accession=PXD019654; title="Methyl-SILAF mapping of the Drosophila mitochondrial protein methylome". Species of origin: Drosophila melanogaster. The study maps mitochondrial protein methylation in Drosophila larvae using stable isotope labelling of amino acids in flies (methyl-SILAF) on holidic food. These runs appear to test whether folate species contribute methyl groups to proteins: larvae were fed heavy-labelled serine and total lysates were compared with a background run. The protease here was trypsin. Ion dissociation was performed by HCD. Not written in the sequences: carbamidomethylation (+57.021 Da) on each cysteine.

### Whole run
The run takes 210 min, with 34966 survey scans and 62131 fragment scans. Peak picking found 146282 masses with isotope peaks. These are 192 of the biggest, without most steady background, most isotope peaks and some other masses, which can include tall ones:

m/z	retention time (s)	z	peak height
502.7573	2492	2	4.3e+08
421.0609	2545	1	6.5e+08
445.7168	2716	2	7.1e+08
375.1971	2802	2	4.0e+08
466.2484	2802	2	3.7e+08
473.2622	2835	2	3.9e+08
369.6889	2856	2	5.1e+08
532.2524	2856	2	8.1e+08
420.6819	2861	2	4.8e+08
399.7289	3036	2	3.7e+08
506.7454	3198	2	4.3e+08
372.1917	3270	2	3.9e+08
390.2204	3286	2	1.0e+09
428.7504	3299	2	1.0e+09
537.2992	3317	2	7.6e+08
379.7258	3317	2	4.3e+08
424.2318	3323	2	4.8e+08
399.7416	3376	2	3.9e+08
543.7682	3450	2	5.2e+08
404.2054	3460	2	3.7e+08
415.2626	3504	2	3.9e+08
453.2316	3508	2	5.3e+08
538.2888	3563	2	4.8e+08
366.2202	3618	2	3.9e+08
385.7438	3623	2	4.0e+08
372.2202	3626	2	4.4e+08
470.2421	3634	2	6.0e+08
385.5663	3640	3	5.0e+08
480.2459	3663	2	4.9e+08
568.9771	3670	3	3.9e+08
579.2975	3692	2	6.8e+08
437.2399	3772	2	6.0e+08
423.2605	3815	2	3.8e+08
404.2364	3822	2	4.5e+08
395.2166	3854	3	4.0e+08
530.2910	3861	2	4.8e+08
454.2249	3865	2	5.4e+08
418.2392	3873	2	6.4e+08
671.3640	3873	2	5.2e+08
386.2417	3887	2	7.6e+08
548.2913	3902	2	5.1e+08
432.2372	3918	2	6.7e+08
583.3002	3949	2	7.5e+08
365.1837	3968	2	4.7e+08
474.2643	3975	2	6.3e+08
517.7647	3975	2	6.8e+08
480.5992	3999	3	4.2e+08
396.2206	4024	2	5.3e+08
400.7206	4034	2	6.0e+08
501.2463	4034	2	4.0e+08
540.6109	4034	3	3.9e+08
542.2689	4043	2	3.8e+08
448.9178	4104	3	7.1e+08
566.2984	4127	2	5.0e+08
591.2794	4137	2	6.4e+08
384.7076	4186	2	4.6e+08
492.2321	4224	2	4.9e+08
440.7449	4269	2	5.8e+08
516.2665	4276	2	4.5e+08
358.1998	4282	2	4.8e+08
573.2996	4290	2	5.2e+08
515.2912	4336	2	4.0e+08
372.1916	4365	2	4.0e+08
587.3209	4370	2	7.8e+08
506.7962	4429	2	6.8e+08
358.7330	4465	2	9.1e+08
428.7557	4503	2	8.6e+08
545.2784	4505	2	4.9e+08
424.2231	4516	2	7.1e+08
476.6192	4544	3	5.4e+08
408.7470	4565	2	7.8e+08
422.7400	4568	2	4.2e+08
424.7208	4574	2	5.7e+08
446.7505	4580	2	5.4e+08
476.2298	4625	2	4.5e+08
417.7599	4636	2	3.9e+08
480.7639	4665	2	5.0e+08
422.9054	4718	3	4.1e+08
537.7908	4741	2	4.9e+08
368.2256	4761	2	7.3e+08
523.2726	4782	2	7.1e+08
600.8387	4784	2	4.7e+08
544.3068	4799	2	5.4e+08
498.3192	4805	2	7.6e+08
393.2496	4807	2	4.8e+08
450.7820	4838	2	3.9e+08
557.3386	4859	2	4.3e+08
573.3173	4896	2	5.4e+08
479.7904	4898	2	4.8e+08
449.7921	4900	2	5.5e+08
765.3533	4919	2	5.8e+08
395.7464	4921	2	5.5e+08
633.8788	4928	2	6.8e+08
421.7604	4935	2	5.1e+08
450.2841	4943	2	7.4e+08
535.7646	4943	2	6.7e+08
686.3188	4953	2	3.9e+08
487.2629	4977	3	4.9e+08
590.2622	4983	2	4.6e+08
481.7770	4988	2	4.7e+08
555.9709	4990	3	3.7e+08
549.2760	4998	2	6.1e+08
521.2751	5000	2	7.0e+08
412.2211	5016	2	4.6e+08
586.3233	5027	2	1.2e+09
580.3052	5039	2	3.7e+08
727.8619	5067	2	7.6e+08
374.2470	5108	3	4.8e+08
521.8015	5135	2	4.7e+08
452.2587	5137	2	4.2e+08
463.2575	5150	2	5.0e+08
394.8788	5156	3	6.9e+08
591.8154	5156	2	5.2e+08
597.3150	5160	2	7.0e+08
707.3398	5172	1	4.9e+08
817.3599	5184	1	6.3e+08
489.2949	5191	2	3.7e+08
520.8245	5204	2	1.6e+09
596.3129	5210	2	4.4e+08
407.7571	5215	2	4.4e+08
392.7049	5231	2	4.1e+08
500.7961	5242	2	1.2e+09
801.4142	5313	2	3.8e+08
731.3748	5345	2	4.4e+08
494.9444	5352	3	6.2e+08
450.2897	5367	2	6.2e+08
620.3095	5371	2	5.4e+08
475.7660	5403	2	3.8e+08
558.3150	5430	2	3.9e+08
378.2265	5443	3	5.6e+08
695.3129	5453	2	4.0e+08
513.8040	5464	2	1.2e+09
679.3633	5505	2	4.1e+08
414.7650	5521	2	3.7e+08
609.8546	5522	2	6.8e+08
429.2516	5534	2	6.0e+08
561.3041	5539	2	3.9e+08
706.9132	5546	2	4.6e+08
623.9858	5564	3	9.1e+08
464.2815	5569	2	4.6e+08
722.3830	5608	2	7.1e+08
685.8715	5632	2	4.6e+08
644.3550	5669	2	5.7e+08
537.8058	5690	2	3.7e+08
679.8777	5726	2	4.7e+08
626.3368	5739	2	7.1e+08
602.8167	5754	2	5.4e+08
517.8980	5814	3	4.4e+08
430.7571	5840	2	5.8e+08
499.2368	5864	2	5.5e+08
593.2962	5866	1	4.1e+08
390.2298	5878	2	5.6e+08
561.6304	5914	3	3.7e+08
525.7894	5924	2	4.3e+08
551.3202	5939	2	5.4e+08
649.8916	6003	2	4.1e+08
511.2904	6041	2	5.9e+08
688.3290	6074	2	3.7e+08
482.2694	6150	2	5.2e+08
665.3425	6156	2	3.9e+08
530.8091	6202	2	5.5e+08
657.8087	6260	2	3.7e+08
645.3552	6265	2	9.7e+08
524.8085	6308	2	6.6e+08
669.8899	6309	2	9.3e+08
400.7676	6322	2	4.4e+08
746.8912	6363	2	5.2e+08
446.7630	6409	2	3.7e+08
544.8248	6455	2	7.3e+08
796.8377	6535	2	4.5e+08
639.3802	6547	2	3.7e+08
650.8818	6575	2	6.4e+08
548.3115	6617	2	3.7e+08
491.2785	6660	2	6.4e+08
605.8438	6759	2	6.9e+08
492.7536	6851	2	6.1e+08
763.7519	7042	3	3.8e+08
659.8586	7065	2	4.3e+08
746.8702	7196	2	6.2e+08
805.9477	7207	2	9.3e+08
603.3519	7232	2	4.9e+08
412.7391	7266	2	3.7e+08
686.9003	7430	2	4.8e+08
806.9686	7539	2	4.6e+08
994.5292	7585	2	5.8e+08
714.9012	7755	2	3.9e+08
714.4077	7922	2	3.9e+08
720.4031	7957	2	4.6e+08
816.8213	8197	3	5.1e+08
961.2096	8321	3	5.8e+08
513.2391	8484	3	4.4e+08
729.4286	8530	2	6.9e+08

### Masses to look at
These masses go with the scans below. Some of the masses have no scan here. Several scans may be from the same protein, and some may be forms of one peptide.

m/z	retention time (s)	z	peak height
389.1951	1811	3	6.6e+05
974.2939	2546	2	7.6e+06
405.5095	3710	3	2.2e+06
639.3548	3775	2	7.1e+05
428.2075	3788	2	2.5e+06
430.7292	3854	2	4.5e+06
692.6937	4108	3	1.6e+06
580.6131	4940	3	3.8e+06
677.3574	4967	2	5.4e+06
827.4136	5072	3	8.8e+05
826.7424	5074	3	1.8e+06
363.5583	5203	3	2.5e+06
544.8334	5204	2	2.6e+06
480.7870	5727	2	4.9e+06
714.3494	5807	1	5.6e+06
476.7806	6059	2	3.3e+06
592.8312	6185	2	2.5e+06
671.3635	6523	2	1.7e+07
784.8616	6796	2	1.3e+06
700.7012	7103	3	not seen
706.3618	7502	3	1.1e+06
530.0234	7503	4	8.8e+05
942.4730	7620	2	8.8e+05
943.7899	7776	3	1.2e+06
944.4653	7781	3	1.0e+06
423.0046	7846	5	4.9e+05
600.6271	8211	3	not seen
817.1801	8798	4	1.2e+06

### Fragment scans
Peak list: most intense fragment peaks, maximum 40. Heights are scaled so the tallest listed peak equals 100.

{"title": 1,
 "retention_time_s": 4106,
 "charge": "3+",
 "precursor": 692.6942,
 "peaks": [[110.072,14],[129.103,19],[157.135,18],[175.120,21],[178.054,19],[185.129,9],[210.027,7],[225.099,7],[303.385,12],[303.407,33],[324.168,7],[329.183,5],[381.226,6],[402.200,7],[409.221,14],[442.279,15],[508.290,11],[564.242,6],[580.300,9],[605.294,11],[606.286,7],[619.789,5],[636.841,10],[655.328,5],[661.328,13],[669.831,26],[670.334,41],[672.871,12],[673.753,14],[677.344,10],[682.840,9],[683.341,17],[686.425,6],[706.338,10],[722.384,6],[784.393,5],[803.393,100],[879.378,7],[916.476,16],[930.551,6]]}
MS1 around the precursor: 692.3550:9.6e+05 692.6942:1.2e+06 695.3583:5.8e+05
Annotated peaks: 175.120 y1 +R; 605.294 y5; 706.338 y6 +T; 803.393 y7 +P; 402.200 y7^2; 677.344 y12^2; 784.393 y14^2 +VD; 185.129 b2 +AL; 409.221 b4 +SH; 508.290 b5 +V; 722.384 b7 +VD; 916.476 b9 +HG; 580.300 b11^2 +DK; 636.841 b12^2 +L; 157.135 a2; 381.226 a4; 225.099 internal-SH; 324.168 internal-SHV; 110.072 imm. H
Sequence: ALSHVVDHGDKLPTSEVDR isolated at M+1
P(correct): 0.99
Protein: SD07787p (Mipep, Q8T8Q1)

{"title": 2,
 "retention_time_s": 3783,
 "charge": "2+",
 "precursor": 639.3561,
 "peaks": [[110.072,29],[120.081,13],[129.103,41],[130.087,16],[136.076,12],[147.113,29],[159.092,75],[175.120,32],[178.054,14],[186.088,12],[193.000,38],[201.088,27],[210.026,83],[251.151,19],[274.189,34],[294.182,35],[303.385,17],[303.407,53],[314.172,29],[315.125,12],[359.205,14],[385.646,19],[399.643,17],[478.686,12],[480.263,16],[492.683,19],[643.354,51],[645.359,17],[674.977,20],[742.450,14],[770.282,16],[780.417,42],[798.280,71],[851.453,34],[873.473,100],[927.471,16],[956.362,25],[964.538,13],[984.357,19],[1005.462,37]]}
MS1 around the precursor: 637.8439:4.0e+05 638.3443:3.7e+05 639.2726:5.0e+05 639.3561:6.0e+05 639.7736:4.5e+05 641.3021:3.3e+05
Annotated peaks: 175.120 y1 +R; 359.205 y3 +PS; 643.354 y7; 780.417 y8 +H; 851.453 y9 +A; 964.538 y10 +L; 201.088 b2 +AE; 314.172 b3 +I; 186.088 internal-GGA; 110.072 imm. H
Sequence: AEILAHGGAVPSR
P(correct): 0.99
Protein: SD07787p (Mipep, Q8T8Q1)

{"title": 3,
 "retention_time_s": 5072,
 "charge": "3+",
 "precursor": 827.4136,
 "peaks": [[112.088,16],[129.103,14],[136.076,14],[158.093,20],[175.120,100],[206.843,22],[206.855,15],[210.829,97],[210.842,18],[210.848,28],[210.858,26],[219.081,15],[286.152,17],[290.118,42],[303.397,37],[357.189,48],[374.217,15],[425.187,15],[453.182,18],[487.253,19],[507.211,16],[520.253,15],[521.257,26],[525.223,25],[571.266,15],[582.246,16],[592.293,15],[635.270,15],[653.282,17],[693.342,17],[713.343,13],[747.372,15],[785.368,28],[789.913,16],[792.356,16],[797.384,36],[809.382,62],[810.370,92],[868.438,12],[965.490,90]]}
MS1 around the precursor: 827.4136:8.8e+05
Annotated peaks: 175.120 y1 +R; 868.438 y8; 965.490 y9 +P; 571.266 b11^2; 158.093 y1-NH3; 693.342 y6-NH3; 713.343 b14-NH3^2; 797.384 b16-NH3^2; 112.088 imm. R-NH3; 136.076 imm. Y
Sequence: VVHNYGHGGYGVTTAPGTAMYAVR isolated at M+2
P(correct): 0.60
Protein: FI02859p (CG12338-RA, B5RIJ4), if the peptide is right

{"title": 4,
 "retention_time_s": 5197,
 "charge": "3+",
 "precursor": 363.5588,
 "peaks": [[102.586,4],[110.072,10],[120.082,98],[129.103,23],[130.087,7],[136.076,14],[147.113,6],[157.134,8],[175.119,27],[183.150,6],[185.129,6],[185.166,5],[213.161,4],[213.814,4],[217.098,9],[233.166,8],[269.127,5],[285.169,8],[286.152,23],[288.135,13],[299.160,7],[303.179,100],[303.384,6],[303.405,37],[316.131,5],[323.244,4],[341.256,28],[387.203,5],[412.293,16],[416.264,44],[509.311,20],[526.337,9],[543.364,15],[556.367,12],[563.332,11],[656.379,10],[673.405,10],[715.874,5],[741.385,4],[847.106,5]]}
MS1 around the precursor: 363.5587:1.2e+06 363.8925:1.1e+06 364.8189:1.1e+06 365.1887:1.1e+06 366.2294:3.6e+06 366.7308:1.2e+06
Annotated peaks: 175.119 y1 +R; 303.179 y2 +Q; 416.264 y3 +L; 563.332 y4 +F; 341.256 b3 +KLV; 412.293 b4 +A; 526.337 b5 +N; 673.405 b6 +F; 285.169 y2-H2O; 286.152 y2-NH3; 323.244 b3-H2O; 509.311 b5-NH3; 656.379 b6-NH3; 185.166 internal-LV-CO; 213.161 internal-LV; 120.082 imm. F
Sequence: KLVANFLQR
P(correct): 0.99
Protein: SD07787p (Mipep, Q8T8Q1)

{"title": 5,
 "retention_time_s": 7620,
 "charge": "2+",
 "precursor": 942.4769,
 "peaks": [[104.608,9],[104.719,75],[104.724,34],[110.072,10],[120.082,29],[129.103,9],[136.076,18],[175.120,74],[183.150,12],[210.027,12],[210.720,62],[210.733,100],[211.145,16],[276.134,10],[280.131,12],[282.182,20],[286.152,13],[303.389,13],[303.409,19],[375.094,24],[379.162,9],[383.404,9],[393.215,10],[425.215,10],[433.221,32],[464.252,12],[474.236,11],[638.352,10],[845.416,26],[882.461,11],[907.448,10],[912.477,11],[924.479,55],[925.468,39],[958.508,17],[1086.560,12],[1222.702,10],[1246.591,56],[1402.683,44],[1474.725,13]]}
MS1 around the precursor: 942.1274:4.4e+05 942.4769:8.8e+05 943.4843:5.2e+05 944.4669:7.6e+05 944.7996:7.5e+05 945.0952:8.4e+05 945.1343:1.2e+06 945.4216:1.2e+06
Annotated peaks: 175.120 y1 +R; 425.215 y3 +YS; 845.416 y7; 958.508 y8 +L; 1086.560 y9 +Q; 1246.591 y10 +C; 1402.683 y12 +GV; 638.352 b7; 280.131 b3-H2O; 393.215 b4-H2O; 464.252 b5-H2O; 282.182 internal-APL; 136.076 imm. Y
Sequence: EAPLAGVCQLSGYIYSR
P(correct): 0.90
Protein: FI02859p (CG12338-RA, B5RIJ4)

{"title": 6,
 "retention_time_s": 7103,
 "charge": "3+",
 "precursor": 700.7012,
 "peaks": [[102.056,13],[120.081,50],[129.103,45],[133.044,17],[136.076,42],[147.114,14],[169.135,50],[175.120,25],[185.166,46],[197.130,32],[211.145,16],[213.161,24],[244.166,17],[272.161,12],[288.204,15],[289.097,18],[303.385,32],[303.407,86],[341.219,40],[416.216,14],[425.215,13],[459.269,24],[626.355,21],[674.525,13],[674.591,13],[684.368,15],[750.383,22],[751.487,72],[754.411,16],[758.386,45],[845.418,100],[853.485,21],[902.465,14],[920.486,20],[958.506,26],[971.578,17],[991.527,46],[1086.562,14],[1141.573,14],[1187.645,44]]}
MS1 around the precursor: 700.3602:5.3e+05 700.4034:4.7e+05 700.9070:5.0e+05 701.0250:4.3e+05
Annotated peaks: 175.120 y1 +R; 425.215 y3 +YS; 758.386 y6 +GYI; 845.418 y7 +S; 958.506 y8 +L; 1086.562 y9 +Q; 416.216 b4; 626.355 b6 +PL; 754.411 b8 +AG; 853.485 b9 +V; 1141.573 b11 +CQ; 341.219 internal-LAGV; 102.056 imm. E; 133.044 imm. C(cam); 136.076 imm. Y
Sequence: SKEAPLAGVCQLSGYIYSR isolated at M+1
P(correct): 0.90
Protein: FI02859p (CG12338-RA, B5RIJ4)

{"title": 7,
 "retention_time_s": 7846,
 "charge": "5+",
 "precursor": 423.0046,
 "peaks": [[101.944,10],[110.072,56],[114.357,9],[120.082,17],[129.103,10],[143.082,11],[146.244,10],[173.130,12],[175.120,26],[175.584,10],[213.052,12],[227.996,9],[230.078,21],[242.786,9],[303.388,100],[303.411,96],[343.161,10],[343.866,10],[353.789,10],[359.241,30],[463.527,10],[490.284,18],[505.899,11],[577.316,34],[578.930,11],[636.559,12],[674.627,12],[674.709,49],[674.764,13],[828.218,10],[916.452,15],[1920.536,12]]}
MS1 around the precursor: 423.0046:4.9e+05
Annotated peaks: 175.120 y1 +R; 359.241 y3 +LA; 490.284 y4 +M; 577.316 y5 +S; 916.452 y8 +AMH; 343.161 b3 +LDN; 110.072 imm. H; 120.082 imm. F
Sequence: LDNLFHEMGHAMHSMLAR isolated at M+1
P(correct): 0.90
Protein: SD07787p (Mipep, Q8T8Q1)

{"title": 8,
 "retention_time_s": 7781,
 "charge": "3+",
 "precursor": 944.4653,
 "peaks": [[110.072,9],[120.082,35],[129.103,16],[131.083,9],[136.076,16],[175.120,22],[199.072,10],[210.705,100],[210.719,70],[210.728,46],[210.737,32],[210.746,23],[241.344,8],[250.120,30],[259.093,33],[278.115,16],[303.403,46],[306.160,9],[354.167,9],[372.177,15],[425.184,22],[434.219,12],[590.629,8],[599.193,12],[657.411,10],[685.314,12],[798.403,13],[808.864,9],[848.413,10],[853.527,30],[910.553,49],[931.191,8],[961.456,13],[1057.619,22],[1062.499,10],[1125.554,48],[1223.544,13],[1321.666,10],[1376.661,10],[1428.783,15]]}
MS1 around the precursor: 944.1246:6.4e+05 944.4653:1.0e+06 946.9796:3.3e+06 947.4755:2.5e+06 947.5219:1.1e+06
Annotated peaks: 175.120 y1 +R; 306.160 y2 +M; 434.219 y3 +Q; 961.456 y8; 1062.499 y9 +T; 278.115 b2 +NY; 425.184 b3 +F; 250.120 a2; 120.082 imm. F; 136.076 imm. Y
Sequence: NYFPTSGENVIITGLCTNAENVQMR isolated at M+3
P(correct): 0.75
Could also be: NYFPTSGEN(+0.98)VIITGLCTNAENVQMR isolated at M+2 (0.10)
Either deamidation, or the instrument picked a heavier isotope.
Protein: SD07787p (Mipep, Q8T8Q1)

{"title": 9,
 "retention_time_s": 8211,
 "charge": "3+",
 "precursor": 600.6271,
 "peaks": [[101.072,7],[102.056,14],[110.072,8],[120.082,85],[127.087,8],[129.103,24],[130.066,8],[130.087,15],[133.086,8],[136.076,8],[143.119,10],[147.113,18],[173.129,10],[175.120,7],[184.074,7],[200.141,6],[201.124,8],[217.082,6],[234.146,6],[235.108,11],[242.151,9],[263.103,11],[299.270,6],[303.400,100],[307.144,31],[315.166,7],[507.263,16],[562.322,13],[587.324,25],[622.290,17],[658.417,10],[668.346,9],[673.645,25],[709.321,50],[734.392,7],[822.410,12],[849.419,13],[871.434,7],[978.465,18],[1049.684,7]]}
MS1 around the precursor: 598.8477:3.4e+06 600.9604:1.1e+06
Annotated peaks: 147.113 y1 +K; 307.144 y2 +C; 507.263 y4 +SL; 622.290 y5 +D; 709.321 y6 +S; 822.410 y7 +L; 587.324 b5; 734.392 b6 +F; 849.419 b7 +D; 978.465 b8 +E; 129.103 y1-H2O; 130.087 y1-NH3; 173.129 internal-LS-CO; 201.124 internal-LS; 235.108 internal-FD-CO; 263.103 internal-FD; 102.056 imm. E; 120.082 imm. F
Sequence: KMVDIFDELSDSLCK
P(correct): 0.99
Protein: SD07787p (Mipep, Q8T8Q1)

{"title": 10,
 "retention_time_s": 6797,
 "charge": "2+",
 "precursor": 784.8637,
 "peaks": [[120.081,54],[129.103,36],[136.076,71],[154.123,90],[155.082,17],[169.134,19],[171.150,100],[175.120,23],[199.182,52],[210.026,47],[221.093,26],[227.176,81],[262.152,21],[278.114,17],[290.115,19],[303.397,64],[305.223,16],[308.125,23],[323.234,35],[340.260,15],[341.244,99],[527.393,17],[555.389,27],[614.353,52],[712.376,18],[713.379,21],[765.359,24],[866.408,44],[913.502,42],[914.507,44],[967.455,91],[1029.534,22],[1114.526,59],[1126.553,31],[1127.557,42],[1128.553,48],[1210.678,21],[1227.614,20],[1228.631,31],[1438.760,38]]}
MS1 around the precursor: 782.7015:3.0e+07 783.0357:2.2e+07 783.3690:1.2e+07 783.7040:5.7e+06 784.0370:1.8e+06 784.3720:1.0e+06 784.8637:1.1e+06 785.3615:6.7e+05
Annotated peaks: 175.120 y1 +R; 262.152 y2 +S; 765.359 y6; 866.408 y7 +T; 967.455 y8 +T; 1114.526 y9 +F; 221.093 b2 +YG; 308.125 b3 +S; 290.115 b3-H2O; 120.081 imm. F; 136.076 imm. Y
Sequence: YGSFFTTCLTESR
P(correct): 0.99
Protein: FI02859p (CG12338-RA, B5RIJ4)

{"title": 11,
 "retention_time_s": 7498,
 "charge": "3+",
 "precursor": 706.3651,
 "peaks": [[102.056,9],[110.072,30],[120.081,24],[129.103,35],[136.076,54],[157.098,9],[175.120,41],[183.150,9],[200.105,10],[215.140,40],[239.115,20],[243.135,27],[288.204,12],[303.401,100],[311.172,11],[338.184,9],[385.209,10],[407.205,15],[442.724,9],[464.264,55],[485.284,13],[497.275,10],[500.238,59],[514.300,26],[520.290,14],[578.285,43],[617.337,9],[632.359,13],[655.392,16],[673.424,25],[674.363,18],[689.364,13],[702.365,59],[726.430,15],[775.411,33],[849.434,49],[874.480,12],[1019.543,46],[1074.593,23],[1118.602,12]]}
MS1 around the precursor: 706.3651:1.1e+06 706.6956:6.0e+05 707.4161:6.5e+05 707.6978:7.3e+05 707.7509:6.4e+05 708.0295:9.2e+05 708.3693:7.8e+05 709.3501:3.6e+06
Annotated peaks: 175.120 y1 +R; 288.204 y2 +L; 514.300 y4 +PE; 702.365 y6 +GM; 849.434 y7 +F; 1019.543 y9 +GL; 1118.602 y10 +V; 632.359 b5; 385.209 b6^2 +H; 442.724 b7^2 +D; 500.238 b8^2 +D; 578.285 b10^2 +VG; 497.275 y4-NH3; 129.103 internal-VG-CO; 157.098 internal-VG; 215.140 internal-EL-CO; 239.115 internal-TH; 243.135 internal-EL; 102.056 imm. E; 110.072 imm. H; 120.081 imm. F
Sequence: RINFTHDDVGLFGMPELR
P(correct): 0.99
Protein: SD07787p (Mipep, Q8T8Q1)

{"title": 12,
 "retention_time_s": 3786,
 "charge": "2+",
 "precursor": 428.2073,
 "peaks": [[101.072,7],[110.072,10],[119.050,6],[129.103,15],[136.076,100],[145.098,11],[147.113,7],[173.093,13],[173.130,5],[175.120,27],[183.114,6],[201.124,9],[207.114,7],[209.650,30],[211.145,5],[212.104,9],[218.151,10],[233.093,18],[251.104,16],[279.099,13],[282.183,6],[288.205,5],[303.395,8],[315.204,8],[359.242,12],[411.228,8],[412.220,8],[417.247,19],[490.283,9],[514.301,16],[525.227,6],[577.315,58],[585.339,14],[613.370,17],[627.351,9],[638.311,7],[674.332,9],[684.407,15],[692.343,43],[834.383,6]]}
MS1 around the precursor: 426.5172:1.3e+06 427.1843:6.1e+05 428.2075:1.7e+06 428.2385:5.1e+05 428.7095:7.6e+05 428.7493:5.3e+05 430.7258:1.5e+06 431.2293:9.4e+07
Annotated peaks: 175.120 y1 +R; 288.205 y2 +I; 359.242 y3 +A; 490.283 y4 +M; 577.315 y5 +S; 692.343 y6 +D; 279.099 b2 +YD; 674.332 y6-H2O; 251.104 a2; 136.076 imm. Y
Sequence: YDSMAIR
P(correct): 0.99
Protein: FI02859p (CG12338-RA, B5RIJ4)
Looks chimeric with: TAVAPIER (2+), giving 173.093 b2; 417.247 y3; 514.301 y4; 585.339 y5; 684.407 y6

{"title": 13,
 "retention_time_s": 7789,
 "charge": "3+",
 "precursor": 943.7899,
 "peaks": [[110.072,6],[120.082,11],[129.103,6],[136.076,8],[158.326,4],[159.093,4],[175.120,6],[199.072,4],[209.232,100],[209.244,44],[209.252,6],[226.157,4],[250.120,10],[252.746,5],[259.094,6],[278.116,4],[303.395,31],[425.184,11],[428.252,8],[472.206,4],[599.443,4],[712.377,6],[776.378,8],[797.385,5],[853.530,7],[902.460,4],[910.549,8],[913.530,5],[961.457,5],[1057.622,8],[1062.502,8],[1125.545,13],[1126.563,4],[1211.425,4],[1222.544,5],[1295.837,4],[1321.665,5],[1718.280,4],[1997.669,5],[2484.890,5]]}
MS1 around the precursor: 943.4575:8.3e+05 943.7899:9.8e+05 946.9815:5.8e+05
Annotated peaks: 175.120 y1 +R; 776.378 y6; 961.457 y8 +NA; 1062.502 y9 +T; 1222.544 y10 +C; 278.116 b2 +NY; 425.184 b3 +F; 250.120 a2; 120.082 imm. F; 136.076 imm. Y
Sequence: NYFPTSGENVIITGLCTNAENVQMR isolated at M+1
P(correct): 0.90
Protein: SD07787p (Mipep, Q8T8Q1)

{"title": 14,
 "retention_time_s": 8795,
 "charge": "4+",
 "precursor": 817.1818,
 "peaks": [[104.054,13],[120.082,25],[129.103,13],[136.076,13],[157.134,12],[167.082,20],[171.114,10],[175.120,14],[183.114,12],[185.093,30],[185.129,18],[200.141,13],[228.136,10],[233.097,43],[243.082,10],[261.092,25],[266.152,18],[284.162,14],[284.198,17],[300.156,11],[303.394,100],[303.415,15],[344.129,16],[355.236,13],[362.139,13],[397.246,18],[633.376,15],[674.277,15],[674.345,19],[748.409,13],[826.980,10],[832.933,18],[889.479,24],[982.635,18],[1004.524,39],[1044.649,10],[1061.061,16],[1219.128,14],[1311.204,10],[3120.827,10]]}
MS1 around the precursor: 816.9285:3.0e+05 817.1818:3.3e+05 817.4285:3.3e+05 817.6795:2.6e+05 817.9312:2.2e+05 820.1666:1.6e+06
Annotated peaks: 175.120 y1 +R; 633.376 y5; 748.409 y6 +D; 832.933 y14^2; 889.479 y15^2 +I; 1004.524 y17^2 +TE; 1061.061 y18^2 +I; 261.092 b2 +EM; 362.139 b3 +T; 243.082 b2-H2O; 344.129 b3-H2O; 233.097 a2; 266.152 internal-PSV-H2O; 284.162 internal-PSV; 284.198 internal-VLA; 300.156 internal-LAD; 397.246 internal-PSVL; 104.054 imm. M
Sequence: EMTPSVLADSLITEIDTDESKIKDLMITR isolated at M+1
P(correct): 0.90
Protein: SD07787p (Mipep, Q8T8Q1)

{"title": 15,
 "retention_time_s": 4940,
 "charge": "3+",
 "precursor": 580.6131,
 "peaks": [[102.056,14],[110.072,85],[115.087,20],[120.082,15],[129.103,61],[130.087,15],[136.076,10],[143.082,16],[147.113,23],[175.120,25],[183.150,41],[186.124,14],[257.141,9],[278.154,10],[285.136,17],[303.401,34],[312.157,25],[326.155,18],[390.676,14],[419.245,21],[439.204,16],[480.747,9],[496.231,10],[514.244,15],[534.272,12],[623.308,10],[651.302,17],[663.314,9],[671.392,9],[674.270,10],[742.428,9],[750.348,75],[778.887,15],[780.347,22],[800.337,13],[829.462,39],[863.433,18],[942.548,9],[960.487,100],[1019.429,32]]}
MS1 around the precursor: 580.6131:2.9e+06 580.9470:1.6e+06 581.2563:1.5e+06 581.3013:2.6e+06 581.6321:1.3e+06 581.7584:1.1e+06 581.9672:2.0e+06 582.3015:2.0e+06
Annotated peaks: 175.120 y1 +R; 419.245 y3 +ML; 534.272 y4 +D; 663.314 y5 +E; 750.348 y6 +S; 863.433 y7 +I; 960.487 y8 +P; 480.747 y8^2; 285.136 b2 +HF; 514.244 b4 +QT; 651.302 b5 +H; 326.155 b5^2; 780.347 b6 +E; 390.676 b6^2; 439.204 b7^2 +P; 496.231 b4-H2O; 257.141 a2; 623.308 a5; 102.056 imm. E; 110.072 imm. H; 120.082 imm. F
Sequence: HFQTHEPISEDMLR
P(correct): 0.99
Protein: SD07787p (Mipep, Q8T8Q1)
Looks chimeric with: GKCTTDHISAAGPWLK (3+), giving 147.113 y1; 186.124 b2; 671.392 y6; 742.428 y7; 800.337 b7; 829.462 y8; 942.548 y9

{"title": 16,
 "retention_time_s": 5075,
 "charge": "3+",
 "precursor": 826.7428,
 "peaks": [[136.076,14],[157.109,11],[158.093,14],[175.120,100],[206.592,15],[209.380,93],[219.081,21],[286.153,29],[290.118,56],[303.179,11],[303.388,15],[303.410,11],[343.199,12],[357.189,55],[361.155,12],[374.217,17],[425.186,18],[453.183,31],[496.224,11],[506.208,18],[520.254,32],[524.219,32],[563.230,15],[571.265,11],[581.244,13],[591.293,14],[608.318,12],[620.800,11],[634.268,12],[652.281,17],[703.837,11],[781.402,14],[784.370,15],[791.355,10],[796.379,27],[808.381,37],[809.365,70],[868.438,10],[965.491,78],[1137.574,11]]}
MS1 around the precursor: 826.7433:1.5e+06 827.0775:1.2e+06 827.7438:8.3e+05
Annotated peaks: 175.120 y1 +R; 868.438 y8; 965.491 y9 +P; 1137.574 y11 +TA; 571.265 b11^2; 620.800 b12^2 +V; 157.109 y1-H2O; 158.093 y1-NH3; 361.155 internal-GTAM; 136.076 imm. Y
Sequence: VVHNYGHGGYGVTTAPGTAMYAVR
P(correct): 0.90
Protein: FI02859p (CG12338-RA, B5RIJ4)

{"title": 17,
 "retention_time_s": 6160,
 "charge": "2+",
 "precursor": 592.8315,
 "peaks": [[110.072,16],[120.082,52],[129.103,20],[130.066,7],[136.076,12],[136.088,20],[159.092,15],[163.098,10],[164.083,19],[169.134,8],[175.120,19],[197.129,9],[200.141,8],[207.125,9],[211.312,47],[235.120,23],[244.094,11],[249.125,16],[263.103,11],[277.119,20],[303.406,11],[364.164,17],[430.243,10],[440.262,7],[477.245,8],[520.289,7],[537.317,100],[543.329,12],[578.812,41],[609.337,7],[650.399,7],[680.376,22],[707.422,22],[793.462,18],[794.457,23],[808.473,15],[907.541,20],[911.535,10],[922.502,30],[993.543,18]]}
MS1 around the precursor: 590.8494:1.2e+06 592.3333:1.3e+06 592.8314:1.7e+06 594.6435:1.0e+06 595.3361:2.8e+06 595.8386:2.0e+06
Annotated peaks: 175.120 y1 +R; 430.243 y4 +SPA; 543.329 y5 +L; 911.535 y9; 159.092 imm. W
Sequence: WSGPTLLSPAR
P(correct): 0.55
Protein: SD07787p (Mipep, Q8T8Q1), if the peptide is right

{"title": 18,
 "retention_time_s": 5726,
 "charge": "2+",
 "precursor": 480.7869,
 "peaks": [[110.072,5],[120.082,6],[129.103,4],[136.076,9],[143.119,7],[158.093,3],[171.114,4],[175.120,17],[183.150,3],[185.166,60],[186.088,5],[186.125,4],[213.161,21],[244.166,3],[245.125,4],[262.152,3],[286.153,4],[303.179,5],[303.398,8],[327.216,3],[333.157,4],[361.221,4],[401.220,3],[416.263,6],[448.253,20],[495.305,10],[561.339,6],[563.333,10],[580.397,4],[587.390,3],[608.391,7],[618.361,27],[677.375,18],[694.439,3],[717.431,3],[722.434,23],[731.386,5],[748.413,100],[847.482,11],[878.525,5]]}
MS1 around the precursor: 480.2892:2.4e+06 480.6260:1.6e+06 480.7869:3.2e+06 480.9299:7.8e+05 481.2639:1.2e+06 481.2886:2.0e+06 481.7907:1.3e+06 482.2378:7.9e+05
Relative to scan 4, the neutral mass is about 128.10 Da lighter. Shared peaks include scan 4's y1, y2, y3 and y4. Shifted by that mass: that scan's b3 to 213.161 (b2 here).
Annotated peaks: 175.120 y1 +R; 303.179 y2 +Q; 416.263 y3 +L; 563.333 y4 +F; 677.375 y5 +N; 748.413 y6 +A; 847.482 y7 +V; 213.161 b2 +LV; 158.093 y1-NH3; 286.153 y2-NH3; 731.386 y6-NH3; 185.166 a2; 143.119 internal-VA-CO; 171.114 internal-VA; 186.088 internal-AN; 333.157 internal-ANF; 120.082 imm. F
Sequence: LVANFLQR
P(correct): 0.99
Protein: SD07787p (Mipep, Q8T8Q1)

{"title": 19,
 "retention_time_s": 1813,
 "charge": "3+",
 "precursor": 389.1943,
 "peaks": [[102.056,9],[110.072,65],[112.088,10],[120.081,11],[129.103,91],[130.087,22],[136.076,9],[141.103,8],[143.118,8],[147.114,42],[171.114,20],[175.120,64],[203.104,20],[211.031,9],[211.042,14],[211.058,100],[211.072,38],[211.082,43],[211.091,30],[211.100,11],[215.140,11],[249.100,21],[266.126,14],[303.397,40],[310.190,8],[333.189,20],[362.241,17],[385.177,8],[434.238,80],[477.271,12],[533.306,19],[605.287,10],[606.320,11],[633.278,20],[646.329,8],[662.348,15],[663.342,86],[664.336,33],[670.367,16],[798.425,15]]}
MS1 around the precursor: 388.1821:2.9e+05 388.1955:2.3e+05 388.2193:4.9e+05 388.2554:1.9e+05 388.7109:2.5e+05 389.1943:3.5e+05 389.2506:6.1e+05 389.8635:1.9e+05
Annotated peaks: 175.120 y1 +R; 333.189 y3 +GT; 434.238 y4 +T; 533.306 y5 +V; 670.367 y6 +H; 798.425 y7 +Q; 633.278 b5; 203.104 a2; 102.056 imm. E; 110.072 imm. H; 112.088 imm. R-NH3
Sequence: TEHQHVTGTR
P(correct): 0.90
Protein: SD07787p (Mipep, Q8T8Q1)

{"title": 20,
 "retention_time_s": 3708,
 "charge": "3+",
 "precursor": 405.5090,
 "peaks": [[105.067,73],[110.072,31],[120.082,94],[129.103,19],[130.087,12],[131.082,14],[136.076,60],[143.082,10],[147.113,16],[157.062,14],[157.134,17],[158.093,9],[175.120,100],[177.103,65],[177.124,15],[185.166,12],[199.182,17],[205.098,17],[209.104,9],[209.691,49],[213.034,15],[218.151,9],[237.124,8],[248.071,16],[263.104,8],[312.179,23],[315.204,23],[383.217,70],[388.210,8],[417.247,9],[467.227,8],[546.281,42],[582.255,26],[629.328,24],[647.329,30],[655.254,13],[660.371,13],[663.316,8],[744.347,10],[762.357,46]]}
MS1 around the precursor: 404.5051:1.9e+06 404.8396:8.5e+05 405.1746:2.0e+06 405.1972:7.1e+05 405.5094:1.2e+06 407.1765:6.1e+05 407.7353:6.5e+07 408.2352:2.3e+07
Annotated peaks: 175.120 y1 +R; 312.179 y2 +H; 383.217 y3 +A; 546.281 y4 +Y; 647.329 y5 +T; 762.357 y6 +D; 248.071 b2 +SC; 158.093 y1-NH3; 744.347 y6-H2O; 177.103 internal-GF-CO; 205.098 internal-GF; 209.104 internal-AH; 263.104 internal-FD; 110.072 imm. H; 120.082 imm. F; 136.076 imm. Y
Sequence: SCGFDTYAHR isolated at M+1
P(correct): 0.99
Protein: SD07787p (Mipep, Q8T8Q1)

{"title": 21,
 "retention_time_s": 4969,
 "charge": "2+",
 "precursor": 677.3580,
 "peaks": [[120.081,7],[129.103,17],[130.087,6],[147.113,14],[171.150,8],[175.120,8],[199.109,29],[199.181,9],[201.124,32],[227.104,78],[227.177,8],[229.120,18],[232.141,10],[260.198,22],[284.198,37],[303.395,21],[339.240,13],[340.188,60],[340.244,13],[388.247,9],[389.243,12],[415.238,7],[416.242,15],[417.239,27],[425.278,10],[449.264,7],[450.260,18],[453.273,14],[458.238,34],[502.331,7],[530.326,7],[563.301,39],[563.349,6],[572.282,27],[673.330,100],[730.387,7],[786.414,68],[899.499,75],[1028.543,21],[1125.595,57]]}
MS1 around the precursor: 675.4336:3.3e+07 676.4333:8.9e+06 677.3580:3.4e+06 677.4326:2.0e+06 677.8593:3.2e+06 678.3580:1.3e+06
Annotated peaks: 175.120 y1 +R; 232.141 y2 +G; 458.238 y4 +PE; 572.282 y5 +N; 673.330 y6 +T; 786.414 y7 +I; 899.499 y8 +L; 1028.543 y9 +E; 1125.595 y10 +P; 563.301 y10^2; 229.120 b2 +VE; 201.124 a2; 199.109 internal-EP-CO; 199.181 internal-LI-CO; 227.104 internal-EP; 227.177 internal-LI; 340.188 internal-PEL; 453.273 internal-PELI
Sequence: VEPELITNPEGR
P(correct): 0.99
Protein: FI02859p (CG12338-RA, B5RIJ4)

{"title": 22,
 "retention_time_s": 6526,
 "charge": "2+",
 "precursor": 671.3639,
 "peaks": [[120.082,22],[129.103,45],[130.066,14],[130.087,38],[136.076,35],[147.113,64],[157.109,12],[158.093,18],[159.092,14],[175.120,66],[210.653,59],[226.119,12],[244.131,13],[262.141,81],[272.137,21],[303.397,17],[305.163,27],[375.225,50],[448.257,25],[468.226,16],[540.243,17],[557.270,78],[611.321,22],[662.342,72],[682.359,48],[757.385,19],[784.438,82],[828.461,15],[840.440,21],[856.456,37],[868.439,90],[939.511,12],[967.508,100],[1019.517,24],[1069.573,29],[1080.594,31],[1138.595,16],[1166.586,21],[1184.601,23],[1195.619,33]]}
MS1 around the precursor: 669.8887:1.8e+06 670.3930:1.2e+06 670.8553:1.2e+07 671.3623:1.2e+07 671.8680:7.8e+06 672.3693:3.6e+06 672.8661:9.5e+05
Annotated peaks: none made
Sequence: not identified

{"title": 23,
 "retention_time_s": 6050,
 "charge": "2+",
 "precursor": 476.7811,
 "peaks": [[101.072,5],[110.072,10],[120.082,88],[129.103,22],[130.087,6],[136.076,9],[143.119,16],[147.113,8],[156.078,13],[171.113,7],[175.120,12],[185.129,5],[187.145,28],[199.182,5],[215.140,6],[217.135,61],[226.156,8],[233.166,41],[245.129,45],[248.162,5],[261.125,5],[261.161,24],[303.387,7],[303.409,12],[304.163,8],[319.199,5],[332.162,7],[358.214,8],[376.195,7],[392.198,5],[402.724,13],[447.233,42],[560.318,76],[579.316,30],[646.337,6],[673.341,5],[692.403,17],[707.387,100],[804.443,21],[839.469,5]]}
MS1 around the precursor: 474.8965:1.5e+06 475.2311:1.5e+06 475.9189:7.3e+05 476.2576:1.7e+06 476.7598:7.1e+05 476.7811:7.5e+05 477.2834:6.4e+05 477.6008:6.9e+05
Annotated peaks: 147.113 y1 +K; 248.162 y2 +T; 319.199 y3 +A; 579.316 y5 +PY; 692.403 y6 +L; 839.469 y7 +F; 261.161 b2 +LF; 129.103 y1-H2O; 130.087 y1-NH3; 233.166 a2; 332.162 internal-PYA; 358.214 internal-FLP; 120.082 imm. F; 136.076 imm. Y
Sequence: LFLPYATK
P(correct): 0.99
Protein: FI02859p (CG12338-RA, B5RIJ4)
Looks chimeric with: FPFLANSR (2+), giving 175.120 y1; 245.129 b2; 376.195 y3; 392.198 b3; 447.233 y4; 560.318 y5; 707.387 y6; 804.443 y7

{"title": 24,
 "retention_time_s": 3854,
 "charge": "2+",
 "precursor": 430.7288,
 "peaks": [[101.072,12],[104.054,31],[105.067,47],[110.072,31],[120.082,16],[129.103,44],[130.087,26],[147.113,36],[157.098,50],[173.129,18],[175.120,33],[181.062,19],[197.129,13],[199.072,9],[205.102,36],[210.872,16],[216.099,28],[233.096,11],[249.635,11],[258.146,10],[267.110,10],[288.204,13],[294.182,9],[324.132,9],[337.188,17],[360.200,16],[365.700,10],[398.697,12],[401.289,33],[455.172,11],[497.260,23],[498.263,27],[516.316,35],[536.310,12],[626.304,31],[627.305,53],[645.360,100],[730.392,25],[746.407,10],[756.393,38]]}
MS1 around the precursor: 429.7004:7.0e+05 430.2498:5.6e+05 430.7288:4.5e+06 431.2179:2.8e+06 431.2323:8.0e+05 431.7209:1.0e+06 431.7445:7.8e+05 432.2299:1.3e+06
Annotated peaks: 175.120 y1 +R; 288.204 y2 +L; 401.289 y3 +L; 516.316 y4 +D; 645.360 y5 +E; 216.099 b2 +SQ; 756.393 y6-NH3; 199.072 b2-NH3; 101.072 imm. Q
Sequence: SQEDLLR
P(correct): 0.99
Protein: SD07787p (Mipep, Q8T8Q1)

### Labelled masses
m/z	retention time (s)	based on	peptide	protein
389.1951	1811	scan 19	TEHQHVTGTR	Mipep
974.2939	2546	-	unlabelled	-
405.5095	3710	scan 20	SCGFDTYAHR isolated at M+1	Mipep
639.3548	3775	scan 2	AEILAHGGAVPSR	Mipep
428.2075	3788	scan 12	YDSMAIR	FI02859p (B5RIJ4)
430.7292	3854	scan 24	SQEDLLR	Mipep
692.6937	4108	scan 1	ALSHVVDHGDKLPTSEVDR isolated at M+1	Mipep
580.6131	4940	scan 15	HFQTHEPISEDMLR	Mipep
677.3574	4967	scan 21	VEPELITNPEGR	FI02859p (B5RIJ4)
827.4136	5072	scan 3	VVHNYGHGGYGVTTAPGTAMYAVR isolated at M+2 (uncertain)	FI02859p (B5RIJ4), if the peptide is right
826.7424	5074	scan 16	VVHNYGHGGYGVTTAPGTAMYAVR	FI02859p (B5RIJ4)
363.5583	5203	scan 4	KLVANFLQR	Mipep
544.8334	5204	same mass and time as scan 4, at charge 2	KLVANFLQR	Mipep
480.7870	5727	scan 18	LVANFLQR	Mipep
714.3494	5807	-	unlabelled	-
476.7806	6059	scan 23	LFLPYATK	FI02859p (B5RIJ4)
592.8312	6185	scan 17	WSGPTLLSPAR (uncertain)	Mipep, if the peptide is right
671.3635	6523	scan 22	unlabelled	-
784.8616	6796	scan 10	YGSFFTTCLTESR	FI02859p (B5RIJ4)
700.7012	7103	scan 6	SKEAPLAGVCQLSGYIYSR isolated at M+1	FI02859p (B5RIJ4)
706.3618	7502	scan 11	RINFTHDDVGLFGMPELR	Mipep
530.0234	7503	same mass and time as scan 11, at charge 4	RINFTHDDVGLFGMPELR	Mipep
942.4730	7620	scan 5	EAPLAGVCQLSGYIYSR	FI02859p (B5RIJ4)
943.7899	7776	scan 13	NYFPTSGENVIITGLCTNAENVQMR isolated at M+1	Mipep
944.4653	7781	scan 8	NYFPTSGENVIITGLCTNAENVQMR isolated at M+3 (uncertain)	Mipep
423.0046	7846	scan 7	LDNLFHEMGHAMHSMLAR isolated at M+1	Mipep
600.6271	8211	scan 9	KMVDIFDELSDSLCK	Mipep
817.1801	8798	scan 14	EMTPSVLADSLITEIDTDESKIKDLMITR isolated at M+1	Mipep

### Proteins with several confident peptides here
- Scans 1, 2, 4, 7, 8, 9, 11, 13, 14, 15, 18, 19, 20 and 24: 13 peptides of SD07787p (Mipep, Q8T8Q1). These scans cover residues 37-54, 85-99, 143-161, 221-245, 258-264, 276-285, 472-499, 528-541 and 648-698 of its 699 residues. Scan 17 may belong here too.
- Scans 5, 6, 10, 12, 16, 21 and 23: 7 peptides of FI02859p (CG12338-RA, B5RIJ4). These scans cover residues 96-114, 149-169, 265-271, 302-313 and 317-340 of its 352 residues. Scan 3 may belong here too.